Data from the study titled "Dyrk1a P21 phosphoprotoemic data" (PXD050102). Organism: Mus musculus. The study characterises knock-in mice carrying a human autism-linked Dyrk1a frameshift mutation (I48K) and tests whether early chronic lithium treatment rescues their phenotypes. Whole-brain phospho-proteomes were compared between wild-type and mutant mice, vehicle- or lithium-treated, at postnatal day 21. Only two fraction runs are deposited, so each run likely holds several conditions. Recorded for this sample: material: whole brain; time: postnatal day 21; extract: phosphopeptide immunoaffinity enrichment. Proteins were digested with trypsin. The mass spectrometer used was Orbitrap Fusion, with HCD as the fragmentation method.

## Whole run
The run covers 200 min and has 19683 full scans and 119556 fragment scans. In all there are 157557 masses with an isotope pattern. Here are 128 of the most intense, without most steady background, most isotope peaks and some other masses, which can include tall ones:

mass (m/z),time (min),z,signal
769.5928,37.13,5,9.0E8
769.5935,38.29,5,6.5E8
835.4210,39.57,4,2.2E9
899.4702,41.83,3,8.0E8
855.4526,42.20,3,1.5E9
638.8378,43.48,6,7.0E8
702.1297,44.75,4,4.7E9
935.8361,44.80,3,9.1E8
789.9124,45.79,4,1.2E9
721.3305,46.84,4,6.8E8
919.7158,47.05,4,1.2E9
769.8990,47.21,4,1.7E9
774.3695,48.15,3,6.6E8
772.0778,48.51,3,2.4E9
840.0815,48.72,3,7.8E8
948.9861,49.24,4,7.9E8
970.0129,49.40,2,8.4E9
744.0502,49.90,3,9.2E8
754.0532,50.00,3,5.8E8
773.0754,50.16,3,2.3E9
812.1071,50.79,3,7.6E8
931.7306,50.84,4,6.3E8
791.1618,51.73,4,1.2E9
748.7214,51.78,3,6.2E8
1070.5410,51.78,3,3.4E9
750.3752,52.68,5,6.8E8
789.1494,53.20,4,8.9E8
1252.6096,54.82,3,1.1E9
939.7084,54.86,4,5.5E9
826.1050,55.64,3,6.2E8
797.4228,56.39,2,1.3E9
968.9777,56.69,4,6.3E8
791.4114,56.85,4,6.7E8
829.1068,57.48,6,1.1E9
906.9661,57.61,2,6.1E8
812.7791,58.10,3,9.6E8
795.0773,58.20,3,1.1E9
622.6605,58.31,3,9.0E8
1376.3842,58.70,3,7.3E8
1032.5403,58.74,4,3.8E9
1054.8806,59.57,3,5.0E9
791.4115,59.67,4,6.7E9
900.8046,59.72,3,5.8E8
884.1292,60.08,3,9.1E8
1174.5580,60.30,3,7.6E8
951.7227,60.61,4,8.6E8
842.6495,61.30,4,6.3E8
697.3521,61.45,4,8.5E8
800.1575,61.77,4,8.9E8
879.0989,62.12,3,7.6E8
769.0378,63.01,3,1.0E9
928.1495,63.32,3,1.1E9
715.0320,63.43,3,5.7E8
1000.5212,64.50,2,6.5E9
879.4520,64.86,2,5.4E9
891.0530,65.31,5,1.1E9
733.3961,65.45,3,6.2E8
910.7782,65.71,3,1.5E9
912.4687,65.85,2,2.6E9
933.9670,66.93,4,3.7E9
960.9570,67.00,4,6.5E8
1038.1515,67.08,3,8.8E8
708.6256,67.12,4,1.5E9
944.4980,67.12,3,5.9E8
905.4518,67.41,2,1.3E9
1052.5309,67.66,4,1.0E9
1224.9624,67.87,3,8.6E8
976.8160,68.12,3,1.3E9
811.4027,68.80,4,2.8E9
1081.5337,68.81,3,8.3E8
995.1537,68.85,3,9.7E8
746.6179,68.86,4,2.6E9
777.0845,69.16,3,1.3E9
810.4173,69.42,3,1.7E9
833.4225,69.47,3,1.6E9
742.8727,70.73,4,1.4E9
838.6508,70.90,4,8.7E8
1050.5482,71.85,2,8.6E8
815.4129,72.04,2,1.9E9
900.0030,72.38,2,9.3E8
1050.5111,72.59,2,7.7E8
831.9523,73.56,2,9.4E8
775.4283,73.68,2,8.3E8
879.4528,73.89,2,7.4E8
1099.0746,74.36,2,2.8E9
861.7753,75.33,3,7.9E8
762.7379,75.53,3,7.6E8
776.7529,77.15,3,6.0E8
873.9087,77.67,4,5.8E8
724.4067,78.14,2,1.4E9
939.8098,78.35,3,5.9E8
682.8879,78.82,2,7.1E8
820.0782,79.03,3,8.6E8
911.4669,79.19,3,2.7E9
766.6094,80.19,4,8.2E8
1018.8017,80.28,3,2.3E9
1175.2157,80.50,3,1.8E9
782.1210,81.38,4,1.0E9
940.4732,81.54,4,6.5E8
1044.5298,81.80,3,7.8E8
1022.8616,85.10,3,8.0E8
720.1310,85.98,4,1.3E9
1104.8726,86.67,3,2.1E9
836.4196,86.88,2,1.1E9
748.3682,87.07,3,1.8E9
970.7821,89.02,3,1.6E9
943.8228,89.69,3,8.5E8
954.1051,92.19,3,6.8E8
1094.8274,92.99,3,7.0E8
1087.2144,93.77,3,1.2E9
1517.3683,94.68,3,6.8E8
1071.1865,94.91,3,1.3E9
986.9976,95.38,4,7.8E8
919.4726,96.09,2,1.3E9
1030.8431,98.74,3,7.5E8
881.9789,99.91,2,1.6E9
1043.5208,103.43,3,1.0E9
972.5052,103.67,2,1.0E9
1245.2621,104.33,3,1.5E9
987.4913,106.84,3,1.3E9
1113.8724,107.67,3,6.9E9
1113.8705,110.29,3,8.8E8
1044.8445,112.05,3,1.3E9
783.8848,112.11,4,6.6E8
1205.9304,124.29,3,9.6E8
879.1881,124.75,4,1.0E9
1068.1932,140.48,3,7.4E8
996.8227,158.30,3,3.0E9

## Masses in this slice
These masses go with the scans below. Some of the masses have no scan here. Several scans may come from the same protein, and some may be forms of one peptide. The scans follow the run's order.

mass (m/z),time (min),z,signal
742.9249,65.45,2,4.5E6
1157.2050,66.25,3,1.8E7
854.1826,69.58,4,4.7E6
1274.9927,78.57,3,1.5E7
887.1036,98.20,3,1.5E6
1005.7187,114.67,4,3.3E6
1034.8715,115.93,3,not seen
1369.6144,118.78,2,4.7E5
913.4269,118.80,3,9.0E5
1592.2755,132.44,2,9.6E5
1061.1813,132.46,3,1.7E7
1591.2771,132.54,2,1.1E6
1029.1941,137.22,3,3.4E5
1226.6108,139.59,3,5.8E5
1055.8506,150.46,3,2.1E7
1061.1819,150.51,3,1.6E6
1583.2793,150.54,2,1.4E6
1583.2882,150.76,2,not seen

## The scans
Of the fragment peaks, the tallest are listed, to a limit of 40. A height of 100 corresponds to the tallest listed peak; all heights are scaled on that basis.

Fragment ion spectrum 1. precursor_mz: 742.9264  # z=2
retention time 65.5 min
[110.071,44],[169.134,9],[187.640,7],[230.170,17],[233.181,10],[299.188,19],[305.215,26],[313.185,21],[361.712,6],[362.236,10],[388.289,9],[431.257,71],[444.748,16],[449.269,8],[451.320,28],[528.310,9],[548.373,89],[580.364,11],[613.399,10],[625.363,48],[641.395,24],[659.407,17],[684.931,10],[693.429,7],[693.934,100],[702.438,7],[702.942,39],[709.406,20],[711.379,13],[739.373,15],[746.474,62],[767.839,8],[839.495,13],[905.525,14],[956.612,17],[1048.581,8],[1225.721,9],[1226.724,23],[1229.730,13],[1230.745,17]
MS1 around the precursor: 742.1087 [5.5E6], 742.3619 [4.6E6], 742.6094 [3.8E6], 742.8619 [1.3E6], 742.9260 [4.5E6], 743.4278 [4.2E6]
Fragment assignments: p-98(2+) (693.934), y2 (548.373), b2-98 (431.257), y4 (746.474), y1 (451.320), intact tag (305.215), b4-98 (641.395), y6 (956.612), b4 (739.373), a4 (711.379), b6-98 (839.495), b1 (362.236), b3-98 (528.310)
Likeliest peptide: (+304.21)-GS(+79.97)PLPTPK(+304.21), confident

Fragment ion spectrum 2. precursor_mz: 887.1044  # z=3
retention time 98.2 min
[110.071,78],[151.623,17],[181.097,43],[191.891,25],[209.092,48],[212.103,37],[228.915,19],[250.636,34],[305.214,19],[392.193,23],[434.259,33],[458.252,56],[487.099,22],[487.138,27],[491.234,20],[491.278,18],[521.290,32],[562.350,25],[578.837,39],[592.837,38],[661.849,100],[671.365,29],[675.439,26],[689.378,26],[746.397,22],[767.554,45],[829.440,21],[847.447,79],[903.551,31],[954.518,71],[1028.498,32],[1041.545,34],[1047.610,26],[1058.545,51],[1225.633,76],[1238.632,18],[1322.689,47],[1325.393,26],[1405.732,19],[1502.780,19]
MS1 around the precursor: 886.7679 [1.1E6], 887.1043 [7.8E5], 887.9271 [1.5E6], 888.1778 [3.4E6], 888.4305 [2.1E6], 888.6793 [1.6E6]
Fragment assignments: y13(2+) (661.849), b6 (847.447), y12 (1225.633), y9 (954.518), y3 (458.252), b8 (1058.545), y13 (1322.689), int(PN) (212.103), y10 (1041.545), b1 (434.259), b2 (521.290), y6 (671.365), b4 (689.378), b5 (746.397), b6-18 (829.440), y15-98 (1502.780), y14-98 (1405.732), intact tag (305.214), b10-98 (1238.632)
Likeliest peptide: (+304.21)-ESPAGTPNPT(+79.97)PPSSPSVGGVPWR at M+1, confident

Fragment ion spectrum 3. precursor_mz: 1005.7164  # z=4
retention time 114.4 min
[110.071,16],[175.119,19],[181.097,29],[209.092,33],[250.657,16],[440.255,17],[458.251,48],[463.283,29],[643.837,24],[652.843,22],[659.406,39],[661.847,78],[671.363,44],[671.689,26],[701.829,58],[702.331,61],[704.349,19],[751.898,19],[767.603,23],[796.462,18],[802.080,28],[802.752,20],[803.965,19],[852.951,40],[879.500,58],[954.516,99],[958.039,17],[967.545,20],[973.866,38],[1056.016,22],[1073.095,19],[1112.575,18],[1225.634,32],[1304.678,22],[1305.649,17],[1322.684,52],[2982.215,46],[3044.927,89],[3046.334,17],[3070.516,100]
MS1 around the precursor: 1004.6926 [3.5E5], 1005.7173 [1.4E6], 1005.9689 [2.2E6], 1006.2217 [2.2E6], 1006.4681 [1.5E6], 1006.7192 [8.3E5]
Fragment assignments: y9 (954.516), y13(2+) (661.847), b6-98 (879.500), y13 (1322.684), y3 (458.251), y6 (671.363), b10-98(2+) (852.951), b4 (659.406), y12 (1225.634), b2 (463.283), y13-18 (1304.678), y13-18(2+) (652.843), b14-98(2+) (1056.016), y1 (175.119), y15-98(2+) (751.898), b5 (796.462), y13-17 (1305.649), b6-98(2+) (440.255), imm. H (110.071)
Likeliest peptide: (+304.21)-GTPVHT(+79.97)PK(+304.21)ES(+79.97)PAGT(+79.97)PNPT(+79.97)PPSSPSVGGVPWR, probable

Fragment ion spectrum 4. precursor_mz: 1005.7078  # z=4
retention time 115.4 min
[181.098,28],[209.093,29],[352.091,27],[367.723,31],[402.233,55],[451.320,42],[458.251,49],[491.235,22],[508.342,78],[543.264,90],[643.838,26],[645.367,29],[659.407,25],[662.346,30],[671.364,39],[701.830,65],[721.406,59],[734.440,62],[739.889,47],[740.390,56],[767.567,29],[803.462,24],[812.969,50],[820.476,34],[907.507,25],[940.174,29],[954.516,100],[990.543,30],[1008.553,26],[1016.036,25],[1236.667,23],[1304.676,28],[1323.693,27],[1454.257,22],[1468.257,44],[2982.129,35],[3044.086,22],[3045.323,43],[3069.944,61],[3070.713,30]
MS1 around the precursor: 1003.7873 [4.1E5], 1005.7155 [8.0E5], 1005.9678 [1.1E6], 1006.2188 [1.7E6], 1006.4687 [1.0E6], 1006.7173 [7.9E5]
Fragment assignments: y9 (954.516), y13(2+) (701.830), b10-98(2+) (812.969), y3 (458.251), y6 (671.364), y13-98 (1304.676), int(PSS(+79.97)) (352.091), b4 (659.407), b14-98(2+) (1016.036)
Likeliest peptide: (+304.21)-GTPVHT(+79.97)PK(+304.21)ESPAGT(+79.97)PNPT(+79.97)PPSS(+79.97)PSVGGVPWR, unlikely; or (+304.21)-GTPVHTPK(+304.21)ES(+79.97)PAGT(+79.97)PNPT(+79.97)PPSS(+79.97)PSVGGVPWR, unlikely; or (+304.21)-GTPVHT(+79.97)PK(+304.21)ESPAGT(+79.97)PNPT(+79.97)PPS(+79.97)SPSVGGVPWR, unlikely
Same sequence; the site is what is uncertain.

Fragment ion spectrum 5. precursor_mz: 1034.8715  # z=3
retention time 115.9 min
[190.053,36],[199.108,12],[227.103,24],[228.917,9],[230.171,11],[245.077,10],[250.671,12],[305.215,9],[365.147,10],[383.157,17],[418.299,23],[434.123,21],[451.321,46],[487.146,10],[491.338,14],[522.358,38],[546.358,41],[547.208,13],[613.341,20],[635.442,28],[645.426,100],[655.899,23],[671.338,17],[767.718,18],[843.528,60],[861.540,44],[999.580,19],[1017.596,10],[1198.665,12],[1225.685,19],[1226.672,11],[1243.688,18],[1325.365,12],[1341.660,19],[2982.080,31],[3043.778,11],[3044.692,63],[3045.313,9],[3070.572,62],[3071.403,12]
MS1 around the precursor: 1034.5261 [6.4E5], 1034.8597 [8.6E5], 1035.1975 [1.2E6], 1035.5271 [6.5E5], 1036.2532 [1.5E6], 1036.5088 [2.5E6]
Fragment assignments: b3 (645.426), b5 (843.528), y1 (451.321), y5 (861.540), b2 (546.358), y2 (522.358), y3 (635.442), int(PE) (227.103), b1 (418.299), y9 (1341.660), y9-98 (1243.688), y9(2+) (671.338), b8 (1198.665), int(PT) (199.108), y7-98 (1017.596), intact tag (305.215)
Likeliest peptide: (+304.21)-LQVPTPEEM(+15.99)SNLTPESS(+79.97)PELAK(+304.21) at M+1, likely; or (+304.21)-LQVPTPEEM(+15.99)SNLTPES(+79.97)SPELAK(+304.21) at M+1, unlikely
Same sequence; the site is what is uncertain.

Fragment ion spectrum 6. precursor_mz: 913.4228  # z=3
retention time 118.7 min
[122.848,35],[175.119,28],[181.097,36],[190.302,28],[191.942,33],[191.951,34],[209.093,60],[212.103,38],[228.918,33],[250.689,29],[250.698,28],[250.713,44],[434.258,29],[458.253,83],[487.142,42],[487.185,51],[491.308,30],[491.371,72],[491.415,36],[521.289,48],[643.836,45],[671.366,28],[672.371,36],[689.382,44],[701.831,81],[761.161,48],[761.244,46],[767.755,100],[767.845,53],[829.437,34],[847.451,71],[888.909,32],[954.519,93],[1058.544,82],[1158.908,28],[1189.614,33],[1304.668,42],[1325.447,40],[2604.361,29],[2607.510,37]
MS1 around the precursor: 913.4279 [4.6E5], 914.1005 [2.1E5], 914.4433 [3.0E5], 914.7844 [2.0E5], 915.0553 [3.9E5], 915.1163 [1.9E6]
Against scan 3, this peptide measures about 1281.59 Da lighter. The peaks in common include that scan's y1, y3, y6 and y9.
Fragment assignments: y9 (954.519), y3 (458.253), b8 (1058.544), y13(2+) (701.831), b6 (847.451), b2 (521.289), b4 (689.382), y13-98 (1304.668), b6-18 (829.437), b1 (434.258), y1 (175.119), y6 (671.366)
Likeliest peptide: (+304.21)-ESPAGTPNPT(+79.97)PPSS(+79.97)PSVGGVPWR, likely; or (+304.21)-ESPAGTPNPT(+79.97)PPS(+79.97)SPSVGGVPWR, unlikely
Same sequence; the site is what is uncertain.

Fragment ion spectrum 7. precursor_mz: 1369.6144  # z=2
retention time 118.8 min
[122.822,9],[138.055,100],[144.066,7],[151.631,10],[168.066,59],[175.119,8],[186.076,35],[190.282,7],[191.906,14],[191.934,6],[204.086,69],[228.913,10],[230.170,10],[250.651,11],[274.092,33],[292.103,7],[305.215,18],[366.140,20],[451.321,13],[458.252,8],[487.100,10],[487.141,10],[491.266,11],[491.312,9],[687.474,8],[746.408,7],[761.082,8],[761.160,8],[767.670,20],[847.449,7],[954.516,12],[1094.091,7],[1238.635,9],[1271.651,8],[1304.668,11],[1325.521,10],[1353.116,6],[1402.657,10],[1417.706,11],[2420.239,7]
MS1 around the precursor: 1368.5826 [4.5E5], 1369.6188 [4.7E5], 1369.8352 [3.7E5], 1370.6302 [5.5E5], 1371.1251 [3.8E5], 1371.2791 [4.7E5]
Against scan 3, the neutral mass is about 1281.62 Da lighter. Recurring here: scan 3's y1, y3 and y9.
Fragment assignments: intact tag (305.215), y9 (954.516), y13-98 (1304.668), y13 (1402.657), b10-98 (1238.635), y3 (458.252), y1 (175.119), b6 (847.449), b5 (746.408)
Likeliest peptide: (+304.21)-ESPAGTPNPT(+79.97)PPSS(+79.97)PSVGGVPWR, likely; or (+304.21)-ESPAGTPNPT(+79.97)PPS(+79.97)SPSVGGVPWR, unlikely
Same sequence; the site is what is uncertain.

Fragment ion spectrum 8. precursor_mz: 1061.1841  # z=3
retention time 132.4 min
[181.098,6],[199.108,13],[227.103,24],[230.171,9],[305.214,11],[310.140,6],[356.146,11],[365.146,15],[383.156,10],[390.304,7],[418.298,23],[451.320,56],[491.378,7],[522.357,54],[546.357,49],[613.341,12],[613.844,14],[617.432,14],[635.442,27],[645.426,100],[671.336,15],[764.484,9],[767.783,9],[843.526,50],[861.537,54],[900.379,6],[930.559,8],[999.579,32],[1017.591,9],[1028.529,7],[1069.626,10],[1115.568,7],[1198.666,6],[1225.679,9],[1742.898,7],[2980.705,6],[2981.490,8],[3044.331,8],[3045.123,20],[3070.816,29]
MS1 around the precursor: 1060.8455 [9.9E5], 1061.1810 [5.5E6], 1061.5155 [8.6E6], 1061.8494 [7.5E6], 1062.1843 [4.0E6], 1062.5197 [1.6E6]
Fragment assignments: b3 (645.426), y1 (451.320), y2 (522.357), y5 (861.537), b5 (843.526), b2 (546.357), y3 (635.442), int(PE) (227.103), b1 (418.298), y9(2+) (671.336), a3 (617.432), int(PT) (199.108), intact tag (305.214), int(PEE) (356.146), b7 (1069.626), y7-98 (1017.591), y4 (764.484), y6-98 (930.559), y7 (1115.568), a1 (390.304), y6 (1028.529), b13-98 (1742.898), b8 (1198.666), int(PT-18) (181.098)
Likeliest peptide: (+304.21)-LQVPTPEEM(+15.99)SNLT(+79.97)PESS(+79.97)PELAK(+304.21), possible; or (+304.21)-LQVPTPEEM(+15.99)S(+79.97)NLTPESS(+79.97)PELAK(+304.21), unlikely
Same sequence; the site is what is uncertain.

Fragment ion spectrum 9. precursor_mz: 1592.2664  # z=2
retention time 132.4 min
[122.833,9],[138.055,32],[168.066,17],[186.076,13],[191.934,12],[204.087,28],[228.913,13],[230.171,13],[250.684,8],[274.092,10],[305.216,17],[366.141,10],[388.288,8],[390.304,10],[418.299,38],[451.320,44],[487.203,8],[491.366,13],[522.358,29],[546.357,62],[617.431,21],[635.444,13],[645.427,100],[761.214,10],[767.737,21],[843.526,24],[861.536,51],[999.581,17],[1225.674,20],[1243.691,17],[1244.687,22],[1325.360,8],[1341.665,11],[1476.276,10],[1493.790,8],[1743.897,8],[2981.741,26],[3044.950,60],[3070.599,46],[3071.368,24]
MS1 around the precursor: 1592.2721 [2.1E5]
Fragment assignments: b3 (645.427), b2 (546.357), y5 (861.536), y1 (451.320), b1 (418.299), y2 (522.358), b5 (843.526), y9-98 iso1 (1244.687), a3 (617.431), intact tag (305.216), y9-98 (1243.691), y3 (635.444), y9 (1341.665), a1 (390.304)
Likeliest peptide: (+304.21)-LQVPTPEEM(+15.99)SNLT(+79.97)PESS(+79.97)PELAK(+304.21) at M+2, possible; or (+304.21)-LQVPTPEEM(+15.99)S(+79.97)NLTPESS(+79.97)PELAK(+304.21) at M+2, unlikely; or (+304.21)-LQVPT(+79.97)PEEM(+15.99)SNLTPESS(+79.97)PELAK(+304.21) at M+2, unlikely; or (+304.21)-LQVPTPEEM(+15.99)SNLT(+79.97)PES(+79.97)SPELAK(+304.21) at M+2, unlikely
Same sequence; the site is what is uncertain.

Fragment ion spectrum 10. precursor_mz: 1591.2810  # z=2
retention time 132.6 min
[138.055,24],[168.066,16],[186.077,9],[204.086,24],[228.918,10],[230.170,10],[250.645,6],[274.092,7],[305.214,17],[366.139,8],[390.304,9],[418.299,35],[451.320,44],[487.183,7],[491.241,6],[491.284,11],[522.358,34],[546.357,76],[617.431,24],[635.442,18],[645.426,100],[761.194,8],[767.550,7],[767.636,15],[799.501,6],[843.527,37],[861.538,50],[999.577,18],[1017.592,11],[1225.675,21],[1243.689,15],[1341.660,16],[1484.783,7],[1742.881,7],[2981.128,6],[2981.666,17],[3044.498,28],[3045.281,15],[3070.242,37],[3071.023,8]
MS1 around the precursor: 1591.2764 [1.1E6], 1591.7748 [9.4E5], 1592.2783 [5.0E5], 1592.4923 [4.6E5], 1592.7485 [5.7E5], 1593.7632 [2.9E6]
Fragment assignments: b3 (645.426), b2 (546.357), y5 (861.538), y1 (451.320), b5 (843.527), b1 (418.299), y2 (522.358), a3 (617.431), y3 (635.442), intact tag (305.214), y9 (1341.660), y9-98 (1243.689), y7-98 (1017.592), a1 (390.304)
Likeliest peptide: (+304.21)-LQVPTPEEM(+15.99)SNLT(+79.97)PESS(+79.97)PELAK(+304.21), possible; or (+304.21)-LQVPTPEEM(+15.99)S(+79.97)NLTPESS(+79.97)PELAK(+304.21), unlikely; or (+304.21)-LQVPTPEEM(+15.99)SNLT(+79.97)PES(+79.97)SPELAK(+304.21), unlikely
Same sequence; the site is what is uncertain.

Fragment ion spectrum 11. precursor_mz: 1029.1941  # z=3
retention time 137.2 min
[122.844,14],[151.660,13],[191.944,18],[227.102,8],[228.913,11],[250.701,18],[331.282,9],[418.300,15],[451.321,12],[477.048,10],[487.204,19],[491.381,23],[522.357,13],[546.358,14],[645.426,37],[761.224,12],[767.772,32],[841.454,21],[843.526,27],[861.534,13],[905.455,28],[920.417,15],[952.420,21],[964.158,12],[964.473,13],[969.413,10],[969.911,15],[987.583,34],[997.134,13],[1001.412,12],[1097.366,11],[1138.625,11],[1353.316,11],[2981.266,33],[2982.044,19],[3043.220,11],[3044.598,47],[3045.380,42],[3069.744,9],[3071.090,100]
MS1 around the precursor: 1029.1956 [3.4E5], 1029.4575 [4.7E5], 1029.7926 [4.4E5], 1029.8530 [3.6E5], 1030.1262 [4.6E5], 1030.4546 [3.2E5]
Fragment assignments: b3 (645.426), b5 (843.526), b1 (418.300), b2 (546.358), y5 (861.534), y2 (522.357), y1 (451.321)
Likeliest peptide: (+304.21)-LQVPTPEEMSNLTPESS(+79.97)PELAK(+304.21), possible; or (+304.21)-LQVPTPEEMSNLT(+79.97)PESSPELAK(+304.21), unlikely; or (+304.21)-LQVPTPEEMSNLTPES(+79.97)SPELAK(+304.21), unlikely; or (+304.21)-LQVPTPEEMS(+79.97)NLTPESSPELAK(+304.21), unlikely
Same sequence; the site is what is uncertain.

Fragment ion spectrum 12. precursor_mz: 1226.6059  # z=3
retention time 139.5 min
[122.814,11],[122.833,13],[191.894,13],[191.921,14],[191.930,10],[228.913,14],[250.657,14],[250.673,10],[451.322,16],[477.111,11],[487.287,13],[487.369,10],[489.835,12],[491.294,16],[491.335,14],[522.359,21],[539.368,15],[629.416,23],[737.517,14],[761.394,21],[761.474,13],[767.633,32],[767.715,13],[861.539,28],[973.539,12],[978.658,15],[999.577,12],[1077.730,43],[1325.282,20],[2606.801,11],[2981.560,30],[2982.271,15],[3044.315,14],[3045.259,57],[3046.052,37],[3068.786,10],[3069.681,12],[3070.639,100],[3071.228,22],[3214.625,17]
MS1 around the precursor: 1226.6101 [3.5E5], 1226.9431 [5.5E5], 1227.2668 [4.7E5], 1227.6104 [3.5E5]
Fragment assignments: b4 (1077.730), y5 (861.539), b6-98(2+) (629.416), y2 (522.359), y1 (451.322), b3 (978.658), b4(2+) (539.368), b1 (737.517), b3(2+) (489.835)
Likeliest peptide: (+304.21)-K(+304.21)LQVPT(+79.97)PEEMSNLT(+79.97)PESS(+79.97)PELAK(+304.21), unlikely; or (+304.21)-K(+304.21)LQVPT(+79.97)PEEMSNLTPES(+79.97)S(+79.97)PELAK(+304.21), unlikely; or (+304.21)-K(+304.21)LQVPT(+79.97)PEEMS(+79.97)NLTPESS(+79.97)PELAK(+304.21), unlikely; or (+304.21)-K(+304.21)LQVPT(+79.97)PEEMSNLT(+79.97)PES(+79.97)SPELAK(+304.21), unlikely
Same sequence; the site is what is uncertain.

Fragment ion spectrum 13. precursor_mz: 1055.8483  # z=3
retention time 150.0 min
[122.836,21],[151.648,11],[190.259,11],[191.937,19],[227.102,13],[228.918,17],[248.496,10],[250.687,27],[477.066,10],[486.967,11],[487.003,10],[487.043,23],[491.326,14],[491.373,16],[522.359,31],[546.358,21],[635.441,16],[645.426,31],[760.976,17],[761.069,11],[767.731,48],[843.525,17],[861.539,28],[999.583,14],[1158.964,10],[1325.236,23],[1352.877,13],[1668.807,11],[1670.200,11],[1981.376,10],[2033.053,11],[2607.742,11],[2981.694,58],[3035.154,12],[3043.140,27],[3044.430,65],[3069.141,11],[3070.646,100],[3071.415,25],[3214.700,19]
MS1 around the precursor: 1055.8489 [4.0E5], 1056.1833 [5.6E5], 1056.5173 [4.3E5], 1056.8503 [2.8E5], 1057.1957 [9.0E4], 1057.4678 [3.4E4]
Fragment assignments: y2 (522.359), b3 (645.426), y5 (861.539), b2 (546.358), b5 (843.525), y3 (635.441)
Likeliest peptide: (+304.21)-LQVPTPEEMSNLT(+79.97)PESS(+79.97)PELAK(+304.21), unlikely; or (+304.21)-LQVPTPEEMSNLTPES(+79.97)S(+79.97)PELAK(+304.21), unlikely; or (+304.21)-LQVPTPEEMS(+79.97)NLTPESS(+79.97)PELAK(+304.21), unlikely; or (+304.21)-LQVPT(+79.97)PEEMSNLTPESS(+79.97)PELAK(+304.21), unlikely
Same sequence; the site is what is uncertain.

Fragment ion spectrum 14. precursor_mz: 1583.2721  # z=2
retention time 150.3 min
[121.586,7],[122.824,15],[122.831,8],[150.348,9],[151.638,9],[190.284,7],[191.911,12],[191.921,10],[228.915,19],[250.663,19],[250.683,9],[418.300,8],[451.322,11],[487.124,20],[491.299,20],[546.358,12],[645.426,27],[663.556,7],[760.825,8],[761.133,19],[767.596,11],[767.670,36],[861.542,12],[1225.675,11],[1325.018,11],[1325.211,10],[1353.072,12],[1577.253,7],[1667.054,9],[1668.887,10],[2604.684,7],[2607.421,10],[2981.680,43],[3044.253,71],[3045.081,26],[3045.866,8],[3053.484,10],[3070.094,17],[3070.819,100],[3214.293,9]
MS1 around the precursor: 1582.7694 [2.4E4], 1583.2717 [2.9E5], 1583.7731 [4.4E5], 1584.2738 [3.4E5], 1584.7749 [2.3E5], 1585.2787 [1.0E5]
Fragment assignments: b3 (645.426), b2 (546.358), y5 (861.542), y1 (451.322), b1 (418.300)
Likeliest peptide: (+304.21)-LQVPT(+79.97)PEEMSNLTPESS(+79.97)PELAK(+304.21), unlikely; or (+304.21)-LQVPT(+79.97)PEEMSNLTPES(+79.97)SPELAK(+304.21), unlikely; or (+304.21)-LQVPTPEEMSNLT(+79.97)PESS(+79.97)PELAK(+304.21), unlikely
Same sequence; the site is what is uncertain.

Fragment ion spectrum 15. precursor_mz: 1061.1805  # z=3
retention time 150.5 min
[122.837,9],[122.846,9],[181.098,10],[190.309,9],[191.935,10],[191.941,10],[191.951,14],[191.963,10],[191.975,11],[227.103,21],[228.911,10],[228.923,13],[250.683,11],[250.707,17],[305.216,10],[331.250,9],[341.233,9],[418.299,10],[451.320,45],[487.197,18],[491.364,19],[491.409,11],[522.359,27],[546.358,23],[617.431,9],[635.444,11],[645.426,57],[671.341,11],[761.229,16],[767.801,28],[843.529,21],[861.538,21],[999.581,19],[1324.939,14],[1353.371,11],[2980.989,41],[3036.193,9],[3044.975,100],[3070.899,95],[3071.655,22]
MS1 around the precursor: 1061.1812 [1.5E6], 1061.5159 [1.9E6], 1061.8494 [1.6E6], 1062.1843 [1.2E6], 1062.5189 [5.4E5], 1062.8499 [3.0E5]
Fragment assignments: b3 (645.426), y1 (451.320), y2 (522.359), b2 (546.358), b5 (843.529), y5 (861.538), y9(2+) (671.341), y3 (635.444), intact tag (305.216), b1 (418.299), a3 (617.431)
Likeliest peptide: (+304.21)-LQVPTPEEM(+15.99)SNLT(+79.97)PESS(+79.97)PELAK(+304.21), unlikely; or (+304.21)-LQVPTPEEM(+15.99)S(+79.97)NLTPESS(+79.97)PELAK(+304.21), unlikely; or (+304.21)-LQVPT(+79.97)PEEM(+15.99)SNLTPESS(+79.97)PELAK(+304.21), unlikely; or (+304.21)-LQVPTPEEM(+15.99)SNLT(+79.97)PES(+79.97)SPELAK(+304.21), unlikely
Same sequence; the site is what is uncertain.

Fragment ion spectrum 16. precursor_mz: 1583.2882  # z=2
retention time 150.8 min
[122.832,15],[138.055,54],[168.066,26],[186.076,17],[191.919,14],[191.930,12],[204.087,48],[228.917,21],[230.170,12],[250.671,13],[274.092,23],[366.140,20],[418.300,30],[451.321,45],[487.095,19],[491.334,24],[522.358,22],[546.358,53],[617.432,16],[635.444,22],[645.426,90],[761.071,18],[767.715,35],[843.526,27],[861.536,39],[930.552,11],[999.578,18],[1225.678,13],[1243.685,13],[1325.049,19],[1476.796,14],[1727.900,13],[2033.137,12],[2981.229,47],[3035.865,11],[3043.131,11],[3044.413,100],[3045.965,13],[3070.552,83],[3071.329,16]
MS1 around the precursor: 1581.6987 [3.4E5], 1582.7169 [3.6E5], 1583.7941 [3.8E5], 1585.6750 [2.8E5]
Fragment assignments: b3 (645.426), b2 (546.358), y1 (451.321), y5 (861.536), b1 (418.300), b5 (843.526), y2 (522.358), y3 (635.444), a3 (617.432), y9-98 (1243.685), y6-98 (930.552)
Likeliest peptide: (+304.21)-LQVPTPEEMSNLT(+79.97)PESS(+79.97)PELAK(+304.21), possible; or (+304.21)-LQVPTPEEMS(+79.97)NLTPESS(+79.97)PELAK(+304.21), unlikely; or (+304.21)-LQVPT(+79.97)PEEMSNLTPESS(+79.97)PELAK(+304.21), unlikely
Same sequence; the site is what is uncertain.

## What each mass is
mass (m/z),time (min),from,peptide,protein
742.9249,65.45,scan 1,(+304.21)-GS(+79.97)PLPTPK(+304.21),Brsk2
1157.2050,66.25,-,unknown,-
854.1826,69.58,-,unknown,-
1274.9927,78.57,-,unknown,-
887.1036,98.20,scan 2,(+304.21)-ESPAGTPNPT(+79.97)PPSSPSVGGVPWR at M+1,Brsk2
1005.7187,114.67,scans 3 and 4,(+304.21)-GTPVHT(+79.97)PK(+304.21)ES(+79.97)PAGT(+79.97)PNPT(+79.97)PPSSPSVGGVPWR,Brsk2
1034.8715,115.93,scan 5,(+304.21)-LQVPTPEEM(+15.99)SNLTPESS(+79.97)PELAK(+304.21) at M+1 (site uncertain),Brsk2
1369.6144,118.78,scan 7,(+304.21)-ESPAGTPNPT(+79.97)PPSS(+79.97)PSVGGVPWR (site uncertain),Brsk2
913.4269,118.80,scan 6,(+304.21)-ESPAGTPNPT(+79.97)PPSS(+79.97)PSVGGVPWR (site uncertain),Brsk2
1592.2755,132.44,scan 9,(+304.21)-LQVPTPEEM(+15.99)SNLT(+79.97)PESS(+79.97)PELAK(+304.21) at M+2 (site uncertain),Brsk2
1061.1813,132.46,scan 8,(+304.21)-LQVPTPEEM(+15.99)SNLT(+79.97)PESS(+79.97)PELAK(+304.21) (site uncertain),Brsk2
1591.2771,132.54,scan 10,(+304.21)-LQVPTPEEM(+15.99)SNLT(+79.97)PESS(+79.97)PELAK(+304.21) (site uncertain),Brsk2
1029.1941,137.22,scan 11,(+304.21)-LQVPTPEEMSNLTPESS(+79.97)PELAK(+304.21) (site uncertain),Brsk2
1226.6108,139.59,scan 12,(+304.21)-K(+304.21)LQVPT(+79.97)PEEMSNLT(+79.97)PESS(+79.97)PELAK(+304.21) (only a guess),"Brsk2, if the peptide is right"
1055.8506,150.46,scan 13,(+304.21)-LQVPTPEEMSNLT(+79.97)PESS(+79.97)PELAK(+304.21) (only a guess),"Brsk2, if the peptide is right"
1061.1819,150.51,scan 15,(+304.21)-LQVPTPEEM(+15.99)SNLT(+79.97)PESS(+79.97)PELAK(+304.21) (only a guess),"Brsk2, if the peptide is right"
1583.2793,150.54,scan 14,(+304.21)-LQVPT(+79.97)PEEMSNLTPESS(+79.97)PELAK(+304.21) (only a guess),"Brsk2, if the peptide is right"
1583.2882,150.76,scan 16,(+304.21)-LQVPTPEEMSNLT(+79.97)PESS(+79.97)PELAK(+304.21) (site uncertain),Brsk2

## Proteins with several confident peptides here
- Scans 1, 2, 3, 5, 6, 7, 8, 9, 10, 11 and 16: 4 peptides of Serine/threonine-protein kinase BRSK2 (Brsk2, Q69Z98). These scans cover residues 439-477 and 498-519 of its 735 residues. Scans 4, 12, 13, 14 and 15 may belong here too.